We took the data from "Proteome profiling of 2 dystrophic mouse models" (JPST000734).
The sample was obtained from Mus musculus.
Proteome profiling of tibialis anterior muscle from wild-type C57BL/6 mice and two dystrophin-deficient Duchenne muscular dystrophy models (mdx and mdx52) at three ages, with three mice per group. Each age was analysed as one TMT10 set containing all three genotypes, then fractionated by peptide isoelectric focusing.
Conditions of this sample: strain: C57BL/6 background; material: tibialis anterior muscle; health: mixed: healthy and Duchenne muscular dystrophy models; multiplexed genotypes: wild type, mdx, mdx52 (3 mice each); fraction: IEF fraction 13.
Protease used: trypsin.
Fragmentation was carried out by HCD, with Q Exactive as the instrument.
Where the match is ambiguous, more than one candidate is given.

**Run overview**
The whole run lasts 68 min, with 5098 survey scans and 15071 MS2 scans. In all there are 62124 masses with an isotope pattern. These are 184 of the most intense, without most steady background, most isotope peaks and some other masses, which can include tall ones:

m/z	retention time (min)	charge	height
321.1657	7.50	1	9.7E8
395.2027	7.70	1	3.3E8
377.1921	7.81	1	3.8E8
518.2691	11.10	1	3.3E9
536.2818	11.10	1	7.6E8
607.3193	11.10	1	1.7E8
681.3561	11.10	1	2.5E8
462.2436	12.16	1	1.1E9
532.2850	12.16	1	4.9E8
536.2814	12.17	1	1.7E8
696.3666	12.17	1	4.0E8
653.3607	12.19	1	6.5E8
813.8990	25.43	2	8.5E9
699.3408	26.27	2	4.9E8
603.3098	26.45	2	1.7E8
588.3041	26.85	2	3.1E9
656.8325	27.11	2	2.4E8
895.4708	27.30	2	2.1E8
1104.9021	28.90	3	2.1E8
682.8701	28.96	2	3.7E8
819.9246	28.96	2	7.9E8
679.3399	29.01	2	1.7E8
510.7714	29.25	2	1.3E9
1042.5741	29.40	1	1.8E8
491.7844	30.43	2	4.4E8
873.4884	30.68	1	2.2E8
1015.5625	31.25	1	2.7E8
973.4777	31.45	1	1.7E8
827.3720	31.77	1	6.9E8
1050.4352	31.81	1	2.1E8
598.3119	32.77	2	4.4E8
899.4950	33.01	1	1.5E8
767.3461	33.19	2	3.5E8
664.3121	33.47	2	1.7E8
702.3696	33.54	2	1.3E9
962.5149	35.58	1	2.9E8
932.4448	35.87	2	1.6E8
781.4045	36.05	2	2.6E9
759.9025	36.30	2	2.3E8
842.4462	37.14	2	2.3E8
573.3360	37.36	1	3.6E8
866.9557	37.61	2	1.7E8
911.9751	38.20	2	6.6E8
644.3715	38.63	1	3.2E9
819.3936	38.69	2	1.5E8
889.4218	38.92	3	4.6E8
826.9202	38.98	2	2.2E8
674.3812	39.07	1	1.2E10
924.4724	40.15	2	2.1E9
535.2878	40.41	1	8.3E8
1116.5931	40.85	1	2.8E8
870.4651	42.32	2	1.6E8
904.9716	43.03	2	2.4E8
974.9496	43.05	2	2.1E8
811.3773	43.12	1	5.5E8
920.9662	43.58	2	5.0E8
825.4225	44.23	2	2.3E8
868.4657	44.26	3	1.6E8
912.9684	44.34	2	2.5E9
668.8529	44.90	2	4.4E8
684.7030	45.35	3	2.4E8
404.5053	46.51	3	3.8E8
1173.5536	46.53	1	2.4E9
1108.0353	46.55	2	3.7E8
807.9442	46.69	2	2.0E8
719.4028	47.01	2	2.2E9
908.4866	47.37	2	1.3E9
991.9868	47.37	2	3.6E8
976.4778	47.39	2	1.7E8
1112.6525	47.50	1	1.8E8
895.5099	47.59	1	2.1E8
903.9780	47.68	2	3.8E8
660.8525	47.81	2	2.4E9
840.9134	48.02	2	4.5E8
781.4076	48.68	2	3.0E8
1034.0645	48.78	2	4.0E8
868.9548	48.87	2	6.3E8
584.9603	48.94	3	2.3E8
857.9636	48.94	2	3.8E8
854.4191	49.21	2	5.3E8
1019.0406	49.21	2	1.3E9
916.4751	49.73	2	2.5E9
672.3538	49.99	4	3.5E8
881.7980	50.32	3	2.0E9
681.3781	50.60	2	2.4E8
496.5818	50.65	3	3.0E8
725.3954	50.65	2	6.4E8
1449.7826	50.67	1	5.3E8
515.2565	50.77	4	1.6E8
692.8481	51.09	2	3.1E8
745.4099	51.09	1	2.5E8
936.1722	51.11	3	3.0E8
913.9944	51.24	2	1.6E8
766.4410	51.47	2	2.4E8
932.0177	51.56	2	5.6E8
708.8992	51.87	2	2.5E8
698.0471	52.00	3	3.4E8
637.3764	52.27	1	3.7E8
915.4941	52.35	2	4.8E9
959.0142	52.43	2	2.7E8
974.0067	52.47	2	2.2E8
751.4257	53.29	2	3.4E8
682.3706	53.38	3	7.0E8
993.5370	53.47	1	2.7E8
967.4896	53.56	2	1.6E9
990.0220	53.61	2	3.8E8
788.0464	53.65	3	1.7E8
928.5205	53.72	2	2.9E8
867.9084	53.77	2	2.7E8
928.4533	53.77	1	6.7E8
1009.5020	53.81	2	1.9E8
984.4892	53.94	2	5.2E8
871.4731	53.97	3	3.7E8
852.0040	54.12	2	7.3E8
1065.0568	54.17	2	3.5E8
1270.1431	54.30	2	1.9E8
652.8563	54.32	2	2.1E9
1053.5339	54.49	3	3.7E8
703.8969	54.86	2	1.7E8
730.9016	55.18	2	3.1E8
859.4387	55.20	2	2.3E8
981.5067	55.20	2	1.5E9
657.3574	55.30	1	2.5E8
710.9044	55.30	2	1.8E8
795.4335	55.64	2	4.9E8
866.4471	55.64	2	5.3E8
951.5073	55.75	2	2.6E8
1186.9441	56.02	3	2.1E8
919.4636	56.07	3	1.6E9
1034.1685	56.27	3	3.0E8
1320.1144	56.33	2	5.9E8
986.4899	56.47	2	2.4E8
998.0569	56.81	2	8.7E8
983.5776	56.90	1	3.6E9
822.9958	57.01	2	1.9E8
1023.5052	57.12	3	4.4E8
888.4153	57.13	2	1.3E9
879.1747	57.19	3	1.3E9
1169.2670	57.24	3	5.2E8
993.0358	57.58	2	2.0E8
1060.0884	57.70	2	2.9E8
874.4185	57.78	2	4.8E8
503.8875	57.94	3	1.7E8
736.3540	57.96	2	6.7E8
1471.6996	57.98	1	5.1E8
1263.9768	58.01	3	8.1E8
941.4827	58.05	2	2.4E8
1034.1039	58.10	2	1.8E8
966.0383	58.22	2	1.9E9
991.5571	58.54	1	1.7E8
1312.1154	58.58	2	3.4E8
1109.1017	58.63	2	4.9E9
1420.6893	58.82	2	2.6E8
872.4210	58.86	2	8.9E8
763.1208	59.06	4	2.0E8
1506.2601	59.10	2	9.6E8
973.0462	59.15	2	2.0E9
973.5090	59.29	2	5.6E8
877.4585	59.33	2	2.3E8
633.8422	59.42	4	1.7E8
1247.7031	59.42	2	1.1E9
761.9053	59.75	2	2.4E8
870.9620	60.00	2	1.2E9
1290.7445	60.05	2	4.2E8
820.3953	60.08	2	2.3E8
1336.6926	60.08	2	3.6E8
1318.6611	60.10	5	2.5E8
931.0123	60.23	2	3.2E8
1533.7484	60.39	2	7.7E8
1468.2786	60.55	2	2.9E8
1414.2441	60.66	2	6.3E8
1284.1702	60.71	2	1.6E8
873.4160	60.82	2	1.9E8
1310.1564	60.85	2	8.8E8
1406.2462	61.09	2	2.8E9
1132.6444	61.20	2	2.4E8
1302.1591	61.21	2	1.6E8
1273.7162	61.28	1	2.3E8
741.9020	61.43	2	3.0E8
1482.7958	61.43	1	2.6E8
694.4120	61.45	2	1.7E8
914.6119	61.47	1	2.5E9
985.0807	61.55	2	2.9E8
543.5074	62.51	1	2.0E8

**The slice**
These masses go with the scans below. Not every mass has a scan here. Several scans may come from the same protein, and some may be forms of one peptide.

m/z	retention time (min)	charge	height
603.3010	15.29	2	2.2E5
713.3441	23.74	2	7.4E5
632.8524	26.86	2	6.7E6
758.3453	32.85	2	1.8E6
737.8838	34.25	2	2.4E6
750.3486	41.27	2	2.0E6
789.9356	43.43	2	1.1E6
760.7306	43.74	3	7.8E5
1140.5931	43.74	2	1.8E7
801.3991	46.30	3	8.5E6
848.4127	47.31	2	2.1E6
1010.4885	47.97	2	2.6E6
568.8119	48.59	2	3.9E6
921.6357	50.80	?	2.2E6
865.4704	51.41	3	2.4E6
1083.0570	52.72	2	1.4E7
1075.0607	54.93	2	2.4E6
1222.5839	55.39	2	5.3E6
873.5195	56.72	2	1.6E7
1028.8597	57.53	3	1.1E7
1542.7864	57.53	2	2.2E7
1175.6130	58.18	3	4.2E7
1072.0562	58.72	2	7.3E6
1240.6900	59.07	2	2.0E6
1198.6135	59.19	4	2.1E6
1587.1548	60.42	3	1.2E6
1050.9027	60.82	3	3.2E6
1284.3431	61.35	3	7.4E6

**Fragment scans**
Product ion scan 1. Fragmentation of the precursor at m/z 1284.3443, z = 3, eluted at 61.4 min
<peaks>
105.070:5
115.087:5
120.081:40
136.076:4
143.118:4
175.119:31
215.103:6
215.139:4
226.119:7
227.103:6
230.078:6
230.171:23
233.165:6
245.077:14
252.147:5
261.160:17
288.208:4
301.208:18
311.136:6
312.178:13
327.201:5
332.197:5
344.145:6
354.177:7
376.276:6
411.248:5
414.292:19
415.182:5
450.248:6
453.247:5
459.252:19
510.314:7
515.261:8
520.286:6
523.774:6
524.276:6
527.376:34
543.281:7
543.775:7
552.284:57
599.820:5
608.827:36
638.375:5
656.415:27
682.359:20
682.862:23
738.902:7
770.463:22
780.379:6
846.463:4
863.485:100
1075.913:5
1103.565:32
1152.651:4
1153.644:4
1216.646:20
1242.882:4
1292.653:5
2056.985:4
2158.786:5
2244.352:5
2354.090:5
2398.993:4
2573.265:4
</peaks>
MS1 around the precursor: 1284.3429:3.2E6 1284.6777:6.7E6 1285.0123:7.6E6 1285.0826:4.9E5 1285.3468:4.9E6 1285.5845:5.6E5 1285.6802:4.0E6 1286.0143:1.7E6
Best candidate: (+229.16)-ALLENM(+15.99)EGLFLAVDEIVDGGVILESDPQQVVHR
Confidence: 90%
Peaks accounted for: 175.119 [y1] | 312.178 [y2] | 411.248 [y3] | 510.314 [y4] | 638.375 [y5] | 863.485 [y7] | 301.208 [b1] | 414.292 [b2] | 527.376 [b3] | 656.415 [b4] | 770.463 [b5] | 1103.565 [b8] | 1216.646 [b9] | 846.463 [y7-17] | 524.276 [y9-18^2] | 1152.651 [b9-64] | 215.103 [int(VD)] | 226.119 [int(PQ)] | 230.078 [int(DGG)] | 233.165 [int(LF-28)] | 245.077 [int(DE)] | 261.160 [int(LF)] | 327.201 [int(QVV)] | 332.197 [int(FLA)] | 344.145 [int(VDE)] | 354.177 [int(PQQ)] | 415.182 [int(AVDE)] | 453.247 [int(PQQV)] | 120.081 [immonium F] | 230.171 [intact tag]

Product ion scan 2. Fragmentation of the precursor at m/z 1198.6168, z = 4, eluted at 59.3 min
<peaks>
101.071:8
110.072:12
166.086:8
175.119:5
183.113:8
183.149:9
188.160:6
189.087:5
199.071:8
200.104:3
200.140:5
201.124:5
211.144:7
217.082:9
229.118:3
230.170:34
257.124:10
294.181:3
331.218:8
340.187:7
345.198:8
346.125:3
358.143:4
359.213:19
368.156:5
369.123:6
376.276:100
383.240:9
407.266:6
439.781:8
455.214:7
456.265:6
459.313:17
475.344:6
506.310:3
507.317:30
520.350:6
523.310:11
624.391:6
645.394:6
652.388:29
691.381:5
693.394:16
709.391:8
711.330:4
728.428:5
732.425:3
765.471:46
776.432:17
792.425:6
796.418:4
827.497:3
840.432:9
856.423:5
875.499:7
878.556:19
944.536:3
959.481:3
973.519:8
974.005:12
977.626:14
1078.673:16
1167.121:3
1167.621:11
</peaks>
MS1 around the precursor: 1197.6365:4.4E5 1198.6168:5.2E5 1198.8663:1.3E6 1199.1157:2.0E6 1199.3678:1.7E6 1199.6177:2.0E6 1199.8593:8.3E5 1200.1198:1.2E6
Best candidate: (+229.16)-EPPVLIVTPLEDQQVFVGDRVEM(+15.99)SVEVSEEGAQVM(+15.99)WMK(+229.16)
Confidence: 55%
Not ruled out: (+229.16)-EPPVLIVTPLEDQQVFVGDRVEM(+15.99)SVEVSEEGAQVMWM(+15.99)K(+229.16) 20%; (+229.16)-EPPVLIVTPLEDQQVFVGDRVEMSVEVSEEGAQVM(+15.99)WM(+15.99)K(+229.16) 10%
Too few site-determining ions to place the modification firmly.
Peaks accounted for, taking the likeliest candidate: 376.276 [y1] | 507.317 [y2] | 693.394 [y3] | 840.432 [y4] | 359.213 [b1] | 456.265 [b2] | 652.388 [b4] | 765.471 [b5] | 878.556 [b6] | 977.626 [b7] | 1078.673 [b8] | 776.432 [y4-64] | 875.499 [y5-64] | 331.218 [a1] | 624.391 [a4] | 183.113 [int(VT-18)] | 183.149 [int(PL-28)] | 189.087 [int(SE-28)] | 199.071 [int(SE-18)] | 200.104 [int(AQ)] | 201.124 [int(VT)] | 211.144 [int(PL)] | 217.082 [int(SE)] | 229.118 [int(VE)] | 257.124 [int(QQ)] | 294.181 [int(PPV)] | 340.187 [int(PLE)] | 346.125 [int(SEE)] | 407.266 [int(PPVL)] | 455.214 [int(PLED)] | 520.350 [int(PPVLI)] | 711.330 [int(PLEDQQ)] | 101.071 [immonium Q] | 230.170 [intact tag]

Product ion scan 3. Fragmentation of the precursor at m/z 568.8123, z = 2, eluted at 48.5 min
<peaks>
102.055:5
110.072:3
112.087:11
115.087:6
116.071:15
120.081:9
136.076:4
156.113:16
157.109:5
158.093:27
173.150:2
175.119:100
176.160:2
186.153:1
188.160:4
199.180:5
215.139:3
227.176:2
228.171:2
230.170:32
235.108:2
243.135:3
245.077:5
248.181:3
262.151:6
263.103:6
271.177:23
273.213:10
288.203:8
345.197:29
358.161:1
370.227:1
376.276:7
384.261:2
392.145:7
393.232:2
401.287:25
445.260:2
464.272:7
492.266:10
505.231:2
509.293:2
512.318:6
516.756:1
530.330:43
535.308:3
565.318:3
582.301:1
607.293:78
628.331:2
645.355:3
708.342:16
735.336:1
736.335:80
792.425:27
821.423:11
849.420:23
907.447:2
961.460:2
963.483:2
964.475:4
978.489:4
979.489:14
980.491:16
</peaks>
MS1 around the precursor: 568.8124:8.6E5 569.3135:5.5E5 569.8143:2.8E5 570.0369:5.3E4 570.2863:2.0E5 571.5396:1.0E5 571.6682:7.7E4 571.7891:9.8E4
Best candidate: (+229.16)-N(+0.98)FDEILR
Confidence: 99%
Peaks accounted for: 175.119 [y1] | 288.203 [y2] | 401.287 [y3] | 530.330 [y4] | 645.355 [y5] | 792.425 [y6] | 345.197 [b1] | 492.266 [b2] | 607.293 [b3] | 736.335 [b4] | 849.420 [b5] | 157.109 [y1-18] | 158.093 [y1-17] | 271.177 [y2-17] | 384.261 [y3-17] | 512.318 [y4-18] | 628.331 [y5-17] | 464.272 [a2] | 708.342 [a4] | 821.423 [a5] | 199.180 [int(IL-28)] | 215.139 [int(EI-28)] | 227.176 [int(IL)] | 235.108 [int(FD-28)] | 243.135 [int(EI)] | 245.077 [int(DE)] | 263.103 [int(FD)] | 358.161 [int(DEI)] | 392.145 [int(FDE)] | 505.231 [int(FDEI)] | 102.055 [immonium E] | 112.087 [immonium R-17] | 120.081 [immonium F] | 230.170 [intact tag]

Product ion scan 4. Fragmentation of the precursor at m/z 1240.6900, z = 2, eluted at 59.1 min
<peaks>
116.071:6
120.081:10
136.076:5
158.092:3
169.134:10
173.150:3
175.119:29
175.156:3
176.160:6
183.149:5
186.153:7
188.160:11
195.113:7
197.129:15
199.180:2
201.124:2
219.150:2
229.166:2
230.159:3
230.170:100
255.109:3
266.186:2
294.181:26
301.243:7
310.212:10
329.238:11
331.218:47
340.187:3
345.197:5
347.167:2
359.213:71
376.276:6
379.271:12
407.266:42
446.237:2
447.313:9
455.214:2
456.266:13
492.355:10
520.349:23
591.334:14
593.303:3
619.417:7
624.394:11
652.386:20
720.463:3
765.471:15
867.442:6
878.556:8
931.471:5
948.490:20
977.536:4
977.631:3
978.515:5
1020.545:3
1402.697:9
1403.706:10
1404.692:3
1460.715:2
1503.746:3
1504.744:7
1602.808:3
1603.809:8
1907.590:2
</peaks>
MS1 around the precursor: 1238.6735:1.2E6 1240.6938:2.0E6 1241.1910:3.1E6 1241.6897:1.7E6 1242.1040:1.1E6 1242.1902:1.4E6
Best candidate: (+229.16)-EPPVLIVTPLEDQQVFVGDR
Confidence: 99%
Peaks accounted for: 175.119 [y1] | 347.167 [y3] | 446.237 [y4] | 593.303 [y5] | 948.490 [y8] | 1402.697 [y12] | 1503.746 [y13] | 1602.808 [y14] | 359.213 [b1] | 456.266 [b2] | 652.386 [b4] | 765.471 [b5] | 878.556 [b6] | 977.631 [b7] | 158.092 [y1-17] | 931.471 [y8-17] | 331.218 [a1] | 624.394 [a4] | 294.181 [int(PPV)] | 310.212 [int(PVL)] | 340.187 [int(PLE)] | 407.266 [int(PPVL)] | 455.214 [int(PLED)] | 520.349 [int(PPVLI)] | 619.417 [int(PPVLIV)] | 120.081 [immonium F] | 230.170 [intact tag] | 1403.706 [y12+i]

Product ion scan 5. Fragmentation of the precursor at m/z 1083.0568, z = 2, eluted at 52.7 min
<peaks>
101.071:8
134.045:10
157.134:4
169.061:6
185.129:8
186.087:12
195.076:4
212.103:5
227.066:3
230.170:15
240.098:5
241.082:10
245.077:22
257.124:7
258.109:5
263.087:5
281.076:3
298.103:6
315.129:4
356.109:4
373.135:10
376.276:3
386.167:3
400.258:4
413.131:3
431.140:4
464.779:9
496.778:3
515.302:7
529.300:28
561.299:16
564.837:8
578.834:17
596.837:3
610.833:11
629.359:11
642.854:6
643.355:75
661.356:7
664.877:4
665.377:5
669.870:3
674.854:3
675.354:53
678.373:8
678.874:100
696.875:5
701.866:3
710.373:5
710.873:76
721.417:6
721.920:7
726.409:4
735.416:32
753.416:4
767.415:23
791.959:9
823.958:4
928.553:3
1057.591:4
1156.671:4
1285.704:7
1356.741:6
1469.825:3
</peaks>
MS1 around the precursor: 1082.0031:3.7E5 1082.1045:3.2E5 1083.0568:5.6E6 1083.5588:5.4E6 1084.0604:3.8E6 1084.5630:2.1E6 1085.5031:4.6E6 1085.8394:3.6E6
Best candidate: (+229.16)-M(+15.99)K(+229.16)EEEVEALLAGQED
Confidence: 90%
Peaks accounted for: 134.045 [y1] | 263.087 [y2] | 675.354 [b7^2] | 710.873 [b8^2] | 767.415 [b9^2] | 823.958 [b10^2] | 245.077 [y2-18] | 373.135 [y3-18] | 431.140 [y4-17] | 928.553 [b4-64] | 1057.591 [b5-64] | 1285.704 [b7-64] | 1356.741 [b8-64] | 701.866 [b8-18^2] | 1469.825 [b9-64] | 257.124 [int(AGQ)] | 315.129 [int(GQE)] | 386.167 [int(AGQE)] | 101.071 [immonium Q] | 230.170 [intact tag]

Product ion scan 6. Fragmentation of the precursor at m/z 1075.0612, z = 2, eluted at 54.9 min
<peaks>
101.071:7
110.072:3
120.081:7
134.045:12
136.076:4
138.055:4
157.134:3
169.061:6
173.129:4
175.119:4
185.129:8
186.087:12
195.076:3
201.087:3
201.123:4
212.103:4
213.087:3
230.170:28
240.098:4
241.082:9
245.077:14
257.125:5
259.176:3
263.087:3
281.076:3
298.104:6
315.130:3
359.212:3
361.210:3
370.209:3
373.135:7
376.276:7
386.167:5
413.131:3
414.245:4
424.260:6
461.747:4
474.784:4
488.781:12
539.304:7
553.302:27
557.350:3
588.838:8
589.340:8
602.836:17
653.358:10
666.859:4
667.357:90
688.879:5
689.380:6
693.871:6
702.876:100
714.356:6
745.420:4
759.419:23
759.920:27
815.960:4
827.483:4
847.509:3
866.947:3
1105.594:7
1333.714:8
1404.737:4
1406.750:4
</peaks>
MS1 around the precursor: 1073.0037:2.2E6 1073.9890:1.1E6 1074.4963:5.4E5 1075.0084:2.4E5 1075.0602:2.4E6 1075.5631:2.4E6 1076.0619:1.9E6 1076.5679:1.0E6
Relative to scan 5, the neutral mass is about 15.99 Da lighter. Recurring here: that scan's y1 and y2. Shifted by that mass, divided by the ion's charge: scan 5's b7^2 to 667.357, b8^2 to 702.876, b9^2 to 759.419, b10^2 to 815.960.
Best candidate: (+229.16)-MK(+229.16)EEEVEALLAGQED
Confidence: 99%
Peaks accounted for: 134.045 [y1] | 263.087 [y2] | 361.210 [b1] | 847.509 [b3] | 1105.594 [b5] | 1333.714 [b7] | 667.357 [b7^2] | 1404.737 [b8] | 702.876 [b8^2] | 759.419 [b9^2] | 815.960 [b10^2] | 245.077 [y2-18] | 373.135 [y3-18] | 693.871 [b8-18^2] | 157.134 [int(AL-28)] | 185.129 [int(AL)] | 186.087 [int(GQ)] | 201.087 [int(EA)] | 257.125 [int(AGQ)] | 315.130 [int(GQE)] | 370.209 [int(LAGQ)] | 386.167 [int(AGQE)] | 101.071 [immonium Q] | 230.170 [intact tag] | 759.920 [b9^2+i]

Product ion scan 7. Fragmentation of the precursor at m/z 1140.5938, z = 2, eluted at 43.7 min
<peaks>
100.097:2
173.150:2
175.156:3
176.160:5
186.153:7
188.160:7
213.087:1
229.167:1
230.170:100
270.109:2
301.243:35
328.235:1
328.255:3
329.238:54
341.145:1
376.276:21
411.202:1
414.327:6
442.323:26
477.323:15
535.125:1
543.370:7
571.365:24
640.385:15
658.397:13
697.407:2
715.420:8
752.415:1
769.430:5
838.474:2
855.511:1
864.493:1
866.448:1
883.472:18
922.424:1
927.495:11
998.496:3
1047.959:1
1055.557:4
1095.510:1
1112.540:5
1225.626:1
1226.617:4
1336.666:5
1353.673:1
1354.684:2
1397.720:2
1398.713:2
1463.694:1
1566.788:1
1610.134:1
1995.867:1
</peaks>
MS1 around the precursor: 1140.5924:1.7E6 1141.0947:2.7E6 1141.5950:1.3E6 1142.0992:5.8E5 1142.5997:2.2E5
Best candidate: (+229.16)-VIESGPDQLNDNEYTK(+229.16)
Confidence: 99%
Peaks accounted for: 376.276 [y1] | 477.323 [y2] | 640.385 [y3] | 769.430 [y4] | 883.472 [y5] | 998.496 [y6] | 1112.540 [y7] | 1225.626 [y8] | 1353.673 [y9] | 329.238 [b1] | 442.323 [b2] | 571.365 [b3] | 658.397 [b4] | 715.420 [b5] | 927.495 [b7] | 1055.557 [b8] | 1397.720 [b11] | 866.448 [y5-17] | 1095.510 [y7-17] | 1336.666 [y9-17] | 697.407 [b5-18] | 301.243 [a1] | 414.327 [a2] | 543.370 [a3] | 213.087 [int(PD)] | 270.109 [int(GPD)] | 341.145 [int(PDQ)] | 230.170 [intact tag] | 1354.684 [y9+i] | 1398.713 [b11+i]

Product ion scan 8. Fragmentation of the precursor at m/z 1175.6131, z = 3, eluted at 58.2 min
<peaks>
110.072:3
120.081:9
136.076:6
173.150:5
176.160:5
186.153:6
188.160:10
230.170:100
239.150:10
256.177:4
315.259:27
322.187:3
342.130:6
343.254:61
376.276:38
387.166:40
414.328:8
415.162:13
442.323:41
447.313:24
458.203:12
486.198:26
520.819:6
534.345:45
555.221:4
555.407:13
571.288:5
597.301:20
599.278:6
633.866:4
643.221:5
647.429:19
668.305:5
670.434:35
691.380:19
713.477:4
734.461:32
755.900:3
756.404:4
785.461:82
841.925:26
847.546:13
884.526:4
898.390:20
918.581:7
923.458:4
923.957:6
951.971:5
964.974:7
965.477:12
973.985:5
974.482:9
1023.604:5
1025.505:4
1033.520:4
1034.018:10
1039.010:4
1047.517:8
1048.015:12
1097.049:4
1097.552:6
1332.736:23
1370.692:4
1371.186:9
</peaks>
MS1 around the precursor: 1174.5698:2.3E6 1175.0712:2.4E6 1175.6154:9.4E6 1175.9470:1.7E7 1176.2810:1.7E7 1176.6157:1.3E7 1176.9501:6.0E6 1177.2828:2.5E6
Best candidate: (+229.16)-LVIDDVRPEDEGDYTFVPD(-18.01)GYALSLSAK(+229.16)
Confidence: 85%
Peaks accounted for: 376.276 [y1] | 447.313 [y2] | 534.345 [y3] | 647.429 [y4] | 734.461 [y5] | 847.546 [y6] | 918.581 [y7] | 1332.736 [y11] | 1370.692 [y23^2] | 343.254 [b1] | 442.323 [b2] | 555.407 [b3] | 670.434 [b4] | 785.461 [b5] | 884.526 [b6] | 520.819 [b7^2] | 633.866 [b9^2] | 691.380 [b10^2] | 755.900 [b11^2] | 841.925 [b13^2] | 923.458 [b14^2] | 973.985 [b15^2] | 1047.517 [b16^2] | 1097.049 [b17^2] | 1023.604 [b7-17] | 964.974 [b15-18^2] | 1039.010 [b16-17^2] | 315.259 [a1] | 414.328 [a2] | 256.177 [int(VR)] | 342.130 [int(PED)] | 415.162 [int(PD(-18.01)GY)] | 486.198 [int(PD(-18.01)GYA)] | 599.278 [int(PD(-18.01)GYAL)] | 643.221 [int(PEDEGD)] | 120.081 [immonium F] | 136.076 [immonium Y] | 230.170 [intact tag] | 756.404 [b11^2+i] | 923.957 [b14^2+i] | 965.477 [b15-18^2+i] | 974.482 [b15^2+i] | 1048.015 [b16^2+i] | 1097.552 [b17^2+i] | 1371.186 [y23^2+i]

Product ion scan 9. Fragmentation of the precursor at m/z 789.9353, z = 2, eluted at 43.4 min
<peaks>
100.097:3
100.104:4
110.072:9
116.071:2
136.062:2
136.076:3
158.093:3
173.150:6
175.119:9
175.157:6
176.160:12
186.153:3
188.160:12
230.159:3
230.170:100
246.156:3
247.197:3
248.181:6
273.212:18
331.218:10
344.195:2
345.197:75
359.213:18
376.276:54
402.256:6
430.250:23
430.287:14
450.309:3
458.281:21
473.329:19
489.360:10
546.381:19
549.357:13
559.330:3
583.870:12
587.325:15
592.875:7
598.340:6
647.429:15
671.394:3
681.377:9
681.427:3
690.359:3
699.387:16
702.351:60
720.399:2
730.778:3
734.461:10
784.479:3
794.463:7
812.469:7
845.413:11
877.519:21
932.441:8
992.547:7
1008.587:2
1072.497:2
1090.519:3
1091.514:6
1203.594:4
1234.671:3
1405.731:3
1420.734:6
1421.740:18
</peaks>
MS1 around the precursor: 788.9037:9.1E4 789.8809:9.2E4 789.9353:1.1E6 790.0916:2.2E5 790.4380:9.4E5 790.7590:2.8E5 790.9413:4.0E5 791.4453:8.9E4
Best candidate: (+229.16)-DIEDE(+14.02)STGLK(+229.16)
Confidence: 90%
Peaks accounted for: 376.276 [y1] | 489.360 [y2] | 546.381 [y3] | 647.429 [y4] | 734.461 [y5] | 877.519 [y6] | 992.547 [y7] | 1234.671 [y9] | 345.197 [b1] | 458.281 [b2] | 587.325 [b3] | 702.351 [b4] | 845.413 [b5] | 932.441 [b6] | 1090.519 [b8] | 1203.594 [b9] | 1072.497 [b8-18] | 430.287 [a2] | 559.330 [a3] | 230.170 [intact tag]

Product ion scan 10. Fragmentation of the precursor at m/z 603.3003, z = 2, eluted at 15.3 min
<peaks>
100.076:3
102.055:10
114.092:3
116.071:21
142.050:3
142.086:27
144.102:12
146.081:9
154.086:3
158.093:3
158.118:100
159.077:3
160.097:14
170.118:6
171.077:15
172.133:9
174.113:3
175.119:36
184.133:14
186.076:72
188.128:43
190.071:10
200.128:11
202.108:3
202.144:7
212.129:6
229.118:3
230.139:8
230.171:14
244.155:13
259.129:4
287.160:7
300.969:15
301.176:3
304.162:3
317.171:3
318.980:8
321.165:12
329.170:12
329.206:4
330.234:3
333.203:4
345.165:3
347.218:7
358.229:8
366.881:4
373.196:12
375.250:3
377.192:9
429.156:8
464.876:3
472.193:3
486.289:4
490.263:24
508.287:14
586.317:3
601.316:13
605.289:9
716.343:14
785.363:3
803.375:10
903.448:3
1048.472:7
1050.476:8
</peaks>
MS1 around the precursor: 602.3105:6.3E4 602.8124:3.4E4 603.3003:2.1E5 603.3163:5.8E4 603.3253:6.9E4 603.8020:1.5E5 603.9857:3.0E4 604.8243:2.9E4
Best candidate: (+229.16)-QQDDSVER
Confidence: 99%
Peaks accounted for: 175.119 [y1] | 304.162 [y2] | 490.263 [y4] | 605.289 [y5] | 358.229 [b1] | 486.289 [b2] | 601.316 [b3] | 716.343 [b4] | 803.375 [b5] | 158.093 [y1-17] | 785.363 [b5-18] | 330.234 [a1] | 102.055 [immonium E] | 230.171 [intact tag]

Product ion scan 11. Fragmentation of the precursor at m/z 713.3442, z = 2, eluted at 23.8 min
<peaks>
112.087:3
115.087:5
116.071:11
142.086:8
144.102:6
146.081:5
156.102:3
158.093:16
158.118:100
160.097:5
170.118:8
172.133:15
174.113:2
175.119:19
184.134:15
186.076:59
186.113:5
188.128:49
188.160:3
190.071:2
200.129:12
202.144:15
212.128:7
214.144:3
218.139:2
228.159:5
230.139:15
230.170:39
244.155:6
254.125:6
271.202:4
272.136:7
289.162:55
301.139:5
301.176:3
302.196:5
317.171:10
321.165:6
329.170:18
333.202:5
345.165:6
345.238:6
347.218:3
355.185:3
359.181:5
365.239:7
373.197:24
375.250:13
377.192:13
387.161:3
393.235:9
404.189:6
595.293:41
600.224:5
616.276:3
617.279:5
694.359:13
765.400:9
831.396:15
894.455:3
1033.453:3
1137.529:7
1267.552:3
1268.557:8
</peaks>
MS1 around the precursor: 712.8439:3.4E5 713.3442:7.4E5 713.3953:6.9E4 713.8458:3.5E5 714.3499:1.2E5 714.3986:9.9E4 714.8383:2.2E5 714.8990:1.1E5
Best candidate: (+229.16)-YSDVAQEDGGR
Confidence: 99%
Peaks accounted for: 175.119 [y1] | 289.162 [y3] | 404.189 [y4] | 831.396 [y8] | 1033.453 [y10] | 393.235 [b1] | 595.293 [b3] | 694.359 [b4] | 765.400 [b5] | 1137.529 [b8] | 158.093 [y1-17] | 272.136 [y3-17] | 387.161 [y4-17] | 365.239 [a1] | 112.087 [immonium R-17] | 230.170 [intact tag]

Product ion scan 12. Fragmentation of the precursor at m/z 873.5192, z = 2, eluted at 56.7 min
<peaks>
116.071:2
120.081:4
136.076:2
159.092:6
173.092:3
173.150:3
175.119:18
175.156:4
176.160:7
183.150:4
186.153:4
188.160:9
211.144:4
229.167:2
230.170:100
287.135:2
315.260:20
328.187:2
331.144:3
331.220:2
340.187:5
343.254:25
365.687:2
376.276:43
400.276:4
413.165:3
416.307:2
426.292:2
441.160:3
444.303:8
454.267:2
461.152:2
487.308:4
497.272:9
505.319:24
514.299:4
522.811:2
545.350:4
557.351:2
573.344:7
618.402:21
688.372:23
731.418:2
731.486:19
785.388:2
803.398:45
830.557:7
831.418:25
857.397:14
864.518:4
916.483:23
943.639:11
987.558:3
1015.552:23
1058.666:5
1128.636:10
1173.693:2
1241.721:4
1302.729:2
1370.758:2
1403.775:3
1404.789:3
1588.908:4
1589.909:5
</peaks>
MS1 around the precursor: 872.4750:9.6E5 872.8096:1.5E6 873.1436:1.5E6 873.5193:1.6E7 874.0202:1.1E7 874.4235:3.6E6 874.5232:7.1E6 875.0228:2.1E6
Best candidate: (+229.16)-LTEDDLVLLEK(+229.16)
Confidence: 99%
Peaks accounted for: 376.276 [y1] | 505.319 [y2] | 618.402 [y3] | 731.486 [y4] | 830.557 [y5] | 943.639 [y6] | 1058.666 [y7] | 1173.693 [y8] | 1302.729 [y9] | 1403.775 [y10] | 343.254 [b1] | 444.303 [b2] | 573.344 [b3] | 688.372 [b4] | 803.398 [b5] | 916.483 [b6] | 1015.552 [b7] | 1128.636 [b8] | 1241.721 [b9] | 1370.758 [b10] | 487.308 [y2-18] | 426.292 [b2-18] | 785.388 [b5-18] | 315.260 [a1] | 416.307 [a2] | 545.350 [a3] | 987.558 [a7] | 864.518 [precursor-18^2] | 328.187 [int(DLV)] | 461.152 [int(TEDD)] | 230.170 [intact tag] | 1404.789 [y10+i]

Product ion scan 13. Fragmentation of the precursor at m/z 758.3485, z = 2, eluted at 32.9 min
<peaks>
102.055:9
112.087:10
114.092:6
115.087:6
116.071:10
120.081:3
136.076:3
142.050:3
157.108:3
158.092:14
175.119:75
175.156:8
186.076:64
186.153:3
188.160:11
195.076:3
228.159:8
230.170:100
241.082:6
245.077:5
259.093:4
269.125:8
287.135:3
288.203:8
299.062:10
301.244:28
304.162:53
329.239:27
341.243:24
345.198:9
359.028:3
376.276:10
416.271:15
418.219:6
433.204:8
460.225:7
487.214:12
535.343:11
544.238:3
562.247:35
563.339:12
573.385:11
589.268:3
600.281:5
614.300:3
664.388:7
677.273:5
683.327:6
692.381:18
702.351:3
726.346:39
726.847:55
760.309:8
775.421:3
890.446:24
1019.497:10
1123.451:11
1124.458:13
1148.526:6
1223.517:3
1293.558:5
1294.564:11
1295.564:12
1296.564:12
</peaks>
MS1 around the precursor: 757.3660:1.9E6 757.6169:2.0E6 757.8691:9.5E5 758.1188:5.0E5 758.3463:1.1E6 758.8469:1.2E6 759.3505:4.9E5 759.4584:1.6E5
Best candidate: (+229.16)-VSFEM(+15.99)DEEER
Confidence: 99%
Peaks accounted for: 175.119 [y1] | 304.162 [y2] | 433.204 [y3] | 562.247 [y4] | 677.273 [y5] | 329.239 [b1] | 416.271 [b2] | 563.339 [b3] | 692.381 [b4] | 157.108 [y1-18] | 158.092 [y1-17] | 287.135 [y2-17] | 544.238 [y4-18] | 760.309 [y6-64] | 1123.451 [y9-64] | 775.421 [b5-64] | 890.446 [b6-64] | 1148.526 [b8-64] | 301.244 [a1] | 535.343 [a3] | 664.388 [a4] | 726.346 [precursor-64^2] | 102.055 [immonium E] | 112.087 [immonium R-17] | 120.081 [immonium F] | 230.170 [intact tag] | 726.847 [precursor-64^2+i] | 1124.458 [y9-64+i]

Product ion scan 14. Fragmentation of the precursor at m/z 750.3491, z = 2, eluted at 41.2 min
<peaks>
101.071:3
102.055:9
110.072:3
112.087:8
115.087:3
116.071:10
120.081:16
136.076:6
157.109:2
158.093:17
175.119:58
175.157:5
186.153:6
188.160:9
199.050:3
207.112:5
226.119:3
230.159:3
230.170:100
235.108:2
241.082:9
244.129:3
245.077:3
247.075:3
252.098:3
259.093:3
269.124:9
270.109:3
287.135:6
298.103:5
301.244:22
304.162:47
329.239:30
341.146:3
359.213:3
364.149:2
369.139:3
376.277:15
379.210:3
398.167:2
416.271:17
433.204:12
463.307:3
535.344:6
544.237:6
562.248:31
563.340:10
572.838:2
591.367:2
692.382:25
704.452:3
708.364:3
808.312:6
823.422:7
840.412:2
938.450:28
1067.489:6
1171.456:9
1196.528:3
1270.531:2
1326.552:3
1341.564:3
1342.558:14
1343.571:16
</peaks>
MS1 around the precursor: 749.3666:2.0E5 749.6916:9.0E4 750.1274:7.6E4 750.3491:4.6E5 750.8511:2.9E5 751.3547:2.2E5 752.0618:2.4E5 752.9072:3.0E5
Relative to scan 13, the neutral mass is about 16.00 Da lighter. Recurring here: that scan's b1, b2, b3, b4, y1, y2, y3 and y4.
Best candidate: (+229.16)-VSFEMDEEER
Confidence: 99%
Peaks accounted for: 175.119 [y1] | 304.162 [y2] | 433.204 [y3] | 562.248 [y4] | 808.312 [y6] | 1171.456 [y9] | 329.239 [b1] | 416.271 [b2] | 563.340 [b3] | 692.382 [b4] | 823.422 [b5] | 938.450 [b6] | 1067.489 [b7] | 1196.528 [b8] | 157.109 [y1-18] | 158.093 [y1-17] | 287.135 [y2-17] | 544.237 [y4-18] | 301.244 [a1] | 535.344 [a3] | 207.112 [int(SF-28)] | 235.108 [int(SF)] | 241.082 [int(EE-18)] | 245.077 [int(DE)] | 247.075 [int(MD)] | 259.093 [int(EE)] | 364.149 [int(SFE)] | 102.055 [immonium E] | 112.087 [immonium R-17] | 120.081 [immonium F] | 230.170 [intact tag]

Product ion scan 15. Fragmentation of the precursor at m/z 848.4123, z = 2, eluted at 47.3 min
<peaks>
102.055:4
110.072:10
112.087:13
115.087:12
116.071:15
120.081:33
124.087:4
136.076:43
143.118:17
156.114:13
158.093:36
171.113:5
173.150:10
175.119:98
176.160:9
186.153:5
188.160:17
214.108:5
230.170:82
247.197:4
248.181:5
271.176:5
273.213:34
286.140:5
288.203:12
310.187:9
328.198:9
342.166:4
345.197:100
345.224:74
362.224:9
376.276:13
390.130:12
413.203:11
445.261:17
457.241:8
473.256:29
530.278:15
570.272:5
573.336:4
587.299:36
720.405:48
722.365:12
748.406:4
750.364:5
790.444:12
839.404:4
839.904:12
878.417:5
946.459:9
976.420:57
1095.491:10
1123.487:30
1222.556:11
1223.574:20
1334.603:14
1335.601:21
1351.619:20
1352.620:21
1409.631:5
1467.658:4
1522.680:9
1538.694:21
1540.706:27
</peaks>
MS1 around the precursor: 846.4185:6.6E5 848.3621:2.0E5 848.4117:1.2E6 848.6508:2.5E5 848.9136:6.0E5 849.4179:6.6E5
Best candidate: (+229.16)-DQGGYED(-18.01)FVEGLR
Confidence: 80%
Not ruled out: (+229.16)-DQGGYE(-18.01)DFVEGLR 10%
Too few site-determining ions to place the modification firmly.
Peaks accounted for, taking the likeliest candidate: 175.119 [y1] | 288.203 [y2] | 345.224 [y3] | 573.336 [y5] | 720.405 [y6] | 946.459 [y8] | 1223.574 [y11] | 345.197 [b1] | 473.256 [b2] | 530.278 [b3] | 587.299 [b4] | 750.364 [b5] | 976.420 [b7] | 1123.487 [b8] | 1222.556 [b9] | 158.093 [y1-17] | 271.176 [y2-17] | 328.198 [y3-17] | 457.241 [y4-17] | 1334.603 [y12-17] | 570.272 [b4-17] | 445.261 [a2] | 722.365 [a5] | 1095.491 [a8] | 839.404 [precursor-18^2] | 839.904 [precursor-17^2] | 143.118 [int(GL-28)] | 171.113 [int(GL)] | 286.140 [int(VEG)] | 390.130 [int(YED(-18.01))] | 102.055 [immonium E] | 112.087 [immonium R-17] | 120.081 [immonium F] | 136.076 [immonium Y] | 230.170 [intact tag] | 1335.601 [y12-17+i]

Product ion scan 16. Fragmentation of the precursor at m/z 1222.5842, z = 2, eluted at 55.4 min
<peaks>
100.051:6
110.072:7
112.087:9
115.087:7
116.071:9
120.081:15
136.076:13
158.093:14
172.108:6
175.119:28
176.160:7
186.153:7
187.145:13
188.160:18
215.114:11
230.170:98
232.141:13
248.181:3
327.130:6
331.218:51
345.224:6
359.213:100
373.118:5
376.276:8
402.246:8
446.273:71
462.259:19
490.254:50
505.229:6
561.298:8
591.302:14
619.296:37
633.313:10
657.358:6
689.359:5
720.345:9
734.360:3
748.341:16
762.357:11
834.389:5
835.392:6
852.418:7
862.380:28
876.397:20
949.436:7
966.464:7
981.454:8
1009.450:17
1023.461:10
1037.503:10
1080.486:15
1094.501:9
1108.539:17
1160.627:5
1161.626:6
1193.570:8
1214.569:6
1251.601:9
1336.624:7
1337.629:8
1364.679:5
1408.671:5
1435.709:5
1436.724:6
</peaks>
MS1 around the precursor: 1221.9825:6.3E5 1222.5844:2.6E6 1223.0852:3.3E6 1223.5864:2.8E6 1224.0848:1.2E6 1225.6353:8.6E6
Best candidate: (+229.16)-EMEENFALE(+14.02)AANYQDTIGR
Confidence: 90%
Peaks accounted for: 175.119 [y1] | 232.141 [y2] | 345.224 [y3] | 446.273 [y4] | 561.298 [y5] | 689.359 [y6] | 852.418 [y7] | 966.464 [y8] | 1037.503 [y9] | 1108.539 [y10] | 1251.601 [y11] | 1364.679 [y12] | 1435.709 [y13] | 359.213 [b1] | 490.254 [b2] | 619.296 [b3] | 748.341 [b4] | 862.380 [b5] | 1009.450 [b6] | 1080.486 [b7] | 1193.570 [b8] | 1336.624 [b9] | 158.093 [y1-17] | 215.114 [y2-17] | 835.392 [y7-17] | 949.436 [y8-17] | 331.218 [a1] | 462.259 [a2] | 591.302 [a3] | 720.345 [a4] | 834.389 [a5] | 981.454 [a6] | 112.087 [immonium R-17] | 120.081 [immonium F] | 136.076 [immonium Y] | 230.170 [intact tag] | 1337.629 [b9+i] | 1436.724 [y13+i]

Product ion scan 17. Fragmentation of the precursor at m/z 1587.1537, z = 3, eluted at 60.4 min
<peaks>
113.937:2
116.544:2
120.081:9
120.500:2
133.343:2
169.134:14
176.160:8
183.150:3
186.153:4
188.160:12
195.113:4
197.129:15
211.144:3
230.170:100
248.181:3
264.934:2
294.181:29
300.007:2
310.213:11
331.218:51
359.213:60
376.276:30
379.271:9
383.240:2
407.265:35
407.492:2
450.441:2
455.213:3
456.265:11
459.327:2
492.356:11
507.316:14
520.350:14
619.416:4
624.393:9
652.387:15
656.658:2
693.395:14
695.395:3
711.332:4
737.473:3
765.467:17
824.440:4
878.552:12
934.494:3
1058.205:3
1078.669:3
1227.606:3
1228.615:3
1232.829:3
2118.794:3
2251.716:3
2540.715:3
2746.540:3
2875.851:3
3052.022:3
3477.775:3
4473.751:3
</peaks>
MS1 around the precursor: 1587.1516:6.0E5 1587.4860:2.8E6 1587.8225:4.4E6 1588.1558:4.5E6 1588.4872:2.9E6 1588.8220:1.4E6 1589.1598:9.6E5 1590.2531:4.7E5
Compared with scan 4, this peptide measures about 2279.07 Da heavier. The peaks in common include scan 4's b1, b2, b4, b5 and b6.
Best candidate: (+229.16)-EPPVLIVTPLEDQQVFVGDRVEMSVEVSEEGAQVMWMK(+229.16)
Confidence: 90%
Peaks accounted for: 376.276 [y1] | 507.316 [y2] | 693.395 [y3] | 824.440 [y4] | 1227.606 [y19^2] | 359.213 [b1] | 456.265 [b2] | 652.387 [b4] | 765.467 [b5] | 878.552 [b6] | 1078.669 [b8] | 331.218 [a1] | 624.393 [a4] | 737.473 [a5] | 169.134 [int(PV-28)] | 183.150 [int(PL-28)] | 195.113 [int(PP)] | 197.129 [int(PV)] | 211.144 [int(PL)] | 294.181 [int(PPV)] | 310.213 [int(PVL)] | 407.265 [int(PPVL)] | 455.213 [int(PLED)] | 520.350 [int(PPVLI)] | 619.416 [int(PPVLIV)] | 711.332 [int(PLEDQQ)] | 120.081 [immonium F] | 230.170 [intact tag]

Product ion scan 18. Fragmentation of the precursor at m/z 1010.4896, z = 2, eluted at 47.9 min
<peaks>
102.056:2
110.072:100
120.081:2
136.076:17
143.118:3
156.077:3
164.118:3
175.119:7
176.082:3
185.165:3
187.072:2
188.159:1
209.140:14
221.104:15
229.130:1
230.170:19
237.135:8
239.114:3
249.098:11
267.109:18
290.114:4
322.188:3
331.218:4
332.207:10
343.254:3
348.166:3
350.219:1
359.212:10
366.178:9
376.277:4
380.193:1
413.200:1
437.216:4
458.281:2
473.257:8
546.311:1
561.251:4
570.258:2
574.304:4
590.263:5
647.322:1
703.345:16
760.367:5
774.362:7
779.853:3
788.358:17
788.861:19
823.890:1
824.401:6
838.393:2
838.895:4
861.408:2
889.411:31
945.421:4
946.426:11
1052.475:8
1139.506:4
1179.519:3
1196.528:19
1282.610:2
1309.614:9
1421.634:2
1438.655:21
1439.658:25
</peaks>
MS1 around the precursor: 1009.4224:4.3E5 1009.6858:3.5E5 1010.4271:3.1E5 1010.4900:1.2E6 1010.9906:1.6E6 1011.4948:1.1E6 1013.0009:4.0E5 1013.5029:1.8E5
Best candidate: (+229.16)-ENTEGEYSGIEHVIVD
Confidence: 99%
Peaks accounted for: 774.362 [y14^2] | 359.212 [b1] | 473.257 [b2] | 574.304 [b3] | 703.345 [b4] | 760.367 [b5] | 889.411 [b6] | 1052.475 [b7] | 1139.506 [b8] | 1196.528 [b9] | 1309.614 [b10] | 1438.655 [b11] | 788.358 [b12^2] | 1421.634 [b11-17] | 779.853 [b12-17^2] | 331.218 [a1] | 546.311 [a3] | 187.072 [int(EG)] | 209.140 [int(HV-28)] | 237.135 [int(HV)] | 239.114 [int(EH-28)] | 249.098 [int(EH-18)] | 267.109 [int(EH)] | 348.166 [int(EHV-18)] | 350.219 [int(HVI)] | 366.178 [int(EHV)] | 380.193 [int(IEH)] | 437.216 [int(GIEH)] | 102.056 [immonium E] | 110.072 [immonium H] | 136.076 [immonium Y] | 230.170 [intact tag] | 788.861 [b12^2+i] | 1439.658 [b11+i]

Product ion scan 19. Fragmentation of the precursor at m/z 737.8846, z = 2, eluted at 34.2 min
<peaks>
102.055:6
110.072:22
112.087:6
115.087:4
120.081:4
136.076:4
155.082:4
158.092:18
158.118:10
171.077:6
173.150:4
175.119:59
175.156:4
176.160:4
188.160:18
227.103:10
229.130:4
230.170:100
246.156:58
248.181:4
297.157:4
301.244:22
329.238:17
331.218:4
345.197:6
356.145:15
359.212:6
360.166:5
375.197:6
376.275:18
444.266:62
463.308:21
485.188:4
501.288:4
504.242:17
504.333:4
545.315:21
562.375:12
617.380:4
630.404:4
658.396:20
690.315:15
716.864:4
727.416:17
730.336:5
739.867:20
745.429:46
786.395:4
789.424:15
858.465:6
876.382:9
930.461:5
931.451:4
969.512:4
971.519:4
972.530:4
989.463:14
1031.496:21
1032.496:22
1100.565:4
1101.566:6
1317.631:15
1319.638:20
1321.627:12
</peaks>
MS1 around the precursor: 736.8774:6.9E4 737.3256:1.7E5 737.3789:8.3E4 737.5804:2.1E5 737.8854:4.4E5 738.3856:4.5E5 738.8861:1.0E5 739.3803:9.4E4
Best candidate: (+229.16)-VDTLSPEEEAR
Confidence: 99%
Peaks accounted for: 175.119 [y1] | 246.156 [y2] | 375.197 [y3] | 504.242 [y4] | 730.336 [y6] | 930.461 [y8] | 1031.496 [y9] | 329.238 [b1] | 444.266 [b2] | 545.315 [b3] | 658.396 [b4] | 745.429 [b5] | 971.519 [b7] | 1100.565 [b8] | 158.092 [y1-17] | 229.130 [y2-17] | 727.416 [b5-18] | 301.244 [a1] | 630.404 [a4] | 227.103 [int(PE)] | 356.145 [int(PEE)] | 485.188 [int(PEEE)] | 102.055 [immonium E] | 112.087 [immonium R-17] | 230.170 [intact tag] | 972.530 [b7+i] | 1032.496 [y9+i]

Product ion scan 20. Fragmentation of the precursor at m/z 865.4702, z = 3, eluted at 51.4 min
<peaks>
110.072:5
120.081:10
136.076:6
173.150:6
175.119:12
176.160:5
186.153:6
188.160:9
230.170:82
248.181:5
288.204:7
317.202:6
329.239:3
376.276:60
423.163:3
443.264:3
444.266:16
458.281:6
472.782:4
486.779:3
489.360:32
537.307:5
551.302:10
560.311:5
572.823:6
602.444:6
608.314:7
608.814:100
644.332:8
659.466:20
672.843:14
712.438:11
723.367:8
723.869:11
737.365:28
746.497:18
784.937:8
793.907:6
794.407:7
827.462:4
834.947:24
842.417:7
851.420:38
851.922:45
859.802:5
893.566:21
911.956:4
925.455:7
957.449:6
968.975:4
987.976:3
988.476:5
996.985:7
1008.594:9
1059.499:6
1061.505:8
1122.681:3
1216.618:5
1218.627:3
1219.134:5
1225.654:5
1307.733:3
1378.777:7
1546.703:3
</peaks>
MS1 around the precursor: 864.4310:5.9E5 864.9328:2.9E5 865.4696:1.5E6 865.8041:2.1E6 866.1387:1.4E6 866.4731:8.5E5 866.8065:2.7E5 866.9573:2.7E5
Best candidate: (+229.16)-SGD(-18.01)GK(+229.16)SEDAGELDFSGLLK(+229.16)
Confidence: 80%
Peaks accounted for: 376.276 [y1] | 489.360 [y2] | 602.444 [y3] | 659.466 [y4] | 746.497 [y5] | 893.566 [y6] | 1008.594 [y7] | 1307.733 [y10] | 1378.777 [y11] | 317.202 [b1] | 443.264 [b5^2] | 486.779 [b6^2] | 551.302 [b7^2] | 1216.618 [b8] | 608.814 [b8^2] | 644.332 [b9^2] | 672.843 [b10^2] | 737.365 [b11^2] | 793.907 [b12^2] | 851.420 [b13^2] | 996.985 [b16^2] | 842.417 [b13-18^2] | 987.976 [b16-18^2] | 988.476 [b16-17^2] | 120.081 [immonium F] | 230.170 [intact tag] | 794.407 [b12^2+i] | 851.922 [b13^2+i]

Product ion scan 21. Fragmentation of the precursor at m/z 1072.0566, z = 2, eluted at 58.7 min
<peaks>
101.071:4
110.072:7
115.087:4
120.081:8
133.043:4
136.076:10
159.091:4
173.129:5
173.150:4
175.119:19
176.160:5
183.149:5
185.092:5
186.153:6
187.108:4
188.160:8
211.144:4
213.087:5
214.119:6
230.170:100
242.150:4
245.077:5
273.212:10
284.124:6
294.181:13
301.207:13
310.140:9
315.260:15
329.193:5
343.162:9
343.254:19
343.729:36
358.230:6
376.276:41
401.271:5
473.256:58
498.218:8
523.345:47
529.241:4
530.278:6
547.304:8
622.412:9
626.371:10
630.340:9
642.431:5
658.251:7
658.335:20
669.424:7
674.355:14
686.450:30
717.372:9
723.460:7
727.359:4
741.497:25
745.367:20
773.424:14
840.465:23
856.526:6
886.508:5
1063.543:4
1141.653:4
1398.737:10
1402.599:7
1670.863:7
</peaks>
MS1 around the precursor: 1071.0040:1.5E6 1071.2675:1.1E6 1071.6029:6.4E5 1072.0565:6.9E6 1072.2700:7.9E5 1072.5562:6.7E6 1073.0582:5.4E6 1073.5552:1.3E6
Best candidate: (+229.16)-AGN(+0.98)GQSPC(+57.02)GVEDVLQLLR
Confidence: 99%
Peaks accounted for: 175.119 [y1] | 642.431 [y5] | 741.497 [y6] | 856.526 [y7] | 1141.653 [y10] | 1398.737 [y12] | 1670.863 [y15] | 301.207 [b1] | 358.230 [b2] | 473.256 [b3] | 530.278 [b4] | 658.335 [b5] | 745.367 [b6] | 1402.599 [b12] | 727.359 [b6-18] | 273.212 [a1] | 630.340 [a5] | 717.372 [a6] | 1063.543 [precursor-17^2] | 658.251 [int(PC(+57.02)GVED)] | 101.071 [immonium Q] | 133.043 [immonium C(cam)] | 230.170 [intact tag]

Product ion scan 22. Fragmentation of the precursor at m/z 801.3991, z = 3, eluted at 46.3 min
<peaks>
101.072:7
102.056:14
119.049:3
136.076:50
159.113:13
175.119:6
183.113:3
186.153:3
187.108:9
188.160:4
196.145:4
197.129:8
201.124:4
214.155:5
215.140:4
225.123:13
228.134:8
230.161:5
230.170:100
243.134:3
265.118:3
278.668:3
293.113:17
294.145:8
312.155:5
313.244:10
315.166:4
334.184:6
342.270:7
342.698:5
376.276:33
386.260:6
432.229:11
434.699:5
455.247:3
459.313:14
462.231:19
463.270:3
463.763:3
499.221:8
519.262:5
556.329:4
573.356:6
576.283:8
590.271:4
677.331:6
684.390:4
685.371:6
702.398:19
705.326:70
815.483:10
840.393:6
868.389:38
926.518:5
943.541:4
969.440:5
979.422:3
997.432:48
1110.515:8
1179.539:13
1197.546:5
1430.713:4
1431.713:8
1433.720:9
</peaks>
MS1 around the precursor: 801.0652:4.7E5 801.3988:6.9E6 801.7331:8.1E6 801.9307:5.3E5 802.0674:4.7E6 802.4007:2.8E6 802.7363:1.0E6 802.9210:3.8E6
Best candidate: (+229.16)-SDSGEYELSVQIENMK(+229.16)D
Confidence: 99%
Peaks accounted for: 432.229 [b2] | 519.262 [b3] | 576.283 [b4] | 705.326 [b5] | 868.389 [b6] | 997.432 [b7] | 1110.515 [b8] | 1197.546 [b9] | 979.422 [b7-18] | 1179.539 [b9-18] | 677.331 [a5] | 840.393 [a6] | 969.440 [a7] | 315.166 [int(SVQ)] | 101.072 [immonium Q] | 102.056 [immonium E] | 136.076 [immonium Y] | 230.170 [intact tag]

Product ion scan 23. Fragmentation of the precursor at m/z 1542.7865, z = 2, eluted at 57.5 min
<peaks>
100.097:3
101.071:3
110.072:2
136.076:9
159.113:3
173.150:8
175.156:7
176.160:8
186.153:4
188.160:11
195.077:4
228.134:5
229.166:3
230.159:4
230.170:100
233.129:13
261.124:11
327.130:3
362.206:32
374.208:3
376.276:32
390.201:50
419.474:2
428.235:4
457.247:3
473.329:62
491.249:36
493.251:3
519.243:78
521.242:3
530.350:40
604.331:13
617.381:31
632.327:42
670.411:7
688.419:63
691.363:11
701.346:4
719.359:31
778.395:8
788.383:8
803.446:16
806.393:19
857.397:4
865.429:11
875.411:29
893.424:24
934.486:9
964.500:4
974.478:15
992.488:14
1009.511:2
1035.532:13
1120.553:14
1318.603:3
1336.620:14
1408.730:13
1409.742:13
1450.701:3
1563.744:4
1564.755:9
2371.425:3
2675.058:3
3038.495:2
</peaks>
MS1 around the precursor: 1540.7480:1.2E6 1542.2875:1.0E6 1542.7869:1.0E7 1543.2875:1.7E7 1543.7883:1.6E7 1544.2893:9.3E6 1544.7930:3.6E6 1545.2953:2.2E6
Best candidate: (+229.16)-C(+57.02)ELSSSVQTDINLPYLTMDASGPK(+229.16)
Confidence: 99%
Peaks accounted for: 376.276 [y1] | 473.329 [y2] | 530.350 [y3] | 617.381 [y4] | 688.419 [y5] | 803.446 [y6] | 934.486 [y7] | 1035.532 [y8] | 1408.730 [y11] | 390.201 [b1] | 519.243 [b2] | 632.327 [b3] | 719.359 [b4] | 806.393 [b5] | 893.424 [b6] | 992.488 [b7] | 1120.553 [b8] | 1336.620 [b10] | 1563.744 [b12] | 670.411 [y5-18] | 701.346 [b4-18] | 788.383 [b5-18] | 875.411 [b6-18] | 974.478 [b7-18] | 1318.603 [b10-18] | 362.206 [a1] | 491.249 [a2] | 604.331 [a3] | 691.363 [a4] | 778.395 [a5] | 865.429 [a6] | 964.500 [a7] | 228.134 [int(VQ)] | 233.129 [int(PY-28)] | 261.124 [int(PY)] | 374.208 [int(LPY)] | 101.071 [immonium Q] | 136.076 [immonium Y] | 230.170 [intact tag] | 1409.742 [y11+i]

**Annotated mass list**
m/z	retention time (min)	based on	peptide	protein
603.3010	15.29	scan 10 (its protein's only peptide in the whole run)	(+229.16)-QQDDSVER	Yars2 (rests on one peptide)
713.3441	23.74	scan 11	(+229.16)-YSDVAQEDGGR	Mybpc2
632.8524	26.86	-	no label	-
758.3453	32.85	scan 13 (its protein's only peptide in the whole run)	(+229.16)-VSFEM(+15.99)DEEER	Chchd6 (rests on one peptide)
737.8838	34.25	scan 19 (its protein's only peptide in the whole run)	(+229.16)-VDTLSPEEEAR	Cgref1 (rests on one peptide)
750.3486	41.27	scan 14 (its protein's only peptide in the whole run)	(+229.16)-VSFEMDEEER	Chchd6 (rests on one peptide)
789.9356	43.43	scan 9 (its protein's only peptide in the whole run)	(+229.16)-DIEDE(+14.02)STGLK(+229.16)	Serpinb1a (or a close relative) (rests on one peptide)
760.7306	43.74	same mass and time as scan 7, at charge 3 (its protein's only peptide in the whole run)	(+229.16)-VIESGPDQLNDNEYTK(+229.16)	Pdp1 (rests on one peptide)
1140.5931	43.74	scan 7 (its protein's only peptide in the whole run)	(+229.16)-VIESGPDQLNDNEYTK(+229.16)	Pdp1 (rests on one peptide)
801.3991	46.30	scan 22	(+229.16)-SDSGEYELSVQIENMK(+229.16)D	Mybpc2
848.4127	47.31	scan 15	(+229.16)-DQGGYED(-18.01)FVEGLR (site uncertain)	Myl1
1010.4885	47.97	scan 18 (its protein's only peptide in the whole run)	(+229.16)-ENTEGEYSGIEHVIVD	Idh3a (rests on one peptide)
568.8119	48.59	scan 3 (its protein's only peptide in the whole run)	(+229.16)-N(+0.98)FDEILR	Prdx6 (rests on one peptide)
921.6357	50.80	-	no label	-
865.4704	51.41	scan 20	(+229.16)-SGD(-18.01)GK(+229.16)SEDAGELDFSGLLK(+229.16) (uncertain)	Mybpc2, if the peptide is right
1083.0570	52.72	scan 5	(+229.16)-M(+15.99)K(+229.16)EEEVEALLAGQED	Myl1
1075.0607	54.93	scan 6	(+229.16)-MK(+229.16)EEEVEALLAGQED	Myl1
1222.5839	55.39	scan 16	(+229.16)-EMEENFALE(+14.02)AANYQDTIGR	Vim
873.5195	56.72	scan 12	(+229.16)-LTEDDLVLLEK(+229.16)	Plaa
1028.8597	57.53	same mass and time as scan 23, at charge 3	(+229.16)-C(+57.02)ELSSSVQTDINLPYLTMDASGPK(+229.16)	Hspa9
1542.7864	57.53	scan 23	(+229.16)-C(+57.02)ELSSSVQTDINLPYLTMDASGPK(+229.16)	Hspa9
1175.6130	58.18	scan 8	(+229.16)-LVIDDVRPEDEGDYTFVPD(-18.01)GYALSLSAK(+229.16)	Mybpc2
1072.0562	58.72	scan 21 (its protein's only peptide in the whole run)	(+229.16)-AGN(+0.98)GQSPC(+57.02)GVEDVLQLLR	Hectd1 (rests on one peptide)
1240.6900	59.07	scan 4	(+229.16)-EPPVLIVTPLEDQQVFVGDR	Mybpc2
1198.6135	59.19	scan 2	(+229.16)-EPPVLIVTPLEDQQVFVGDRVEM(+15.99)SVEVSEEGAQVM(+15.99)WMK(+229.16) (site uncertain)	Mybpc2
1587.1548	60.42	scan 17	(+229.16)-EPPVLIVTPLEDQQVFVGDRVEMSVEVSEEGAQVMWMK(+229.16)	Mybpc2
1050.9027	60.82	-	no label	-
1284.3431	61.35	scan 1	(+229.16)-ALLENM(+15.99)EGLFLAVDEIVDGGVILESDPQQVVHR	Copz1

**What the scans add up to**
- Scans 2, 4, 8, 11, 17 and 22: 5 peptides of Myosin-binding protein C, fast-type (Mybpc2, Q5XKE0). These scans cover residues 338-375, 403-413, 490-517 and 900-916 of its 1136 residues. Scan 20 may belong here too.
- Scans 5, 6 and 15: 2 peptides of Myosin light chain 1/3, skeletal muscle isoform (Myl1, P05977). These scans cover residues 119-131 and 157-171 of its 188 residues.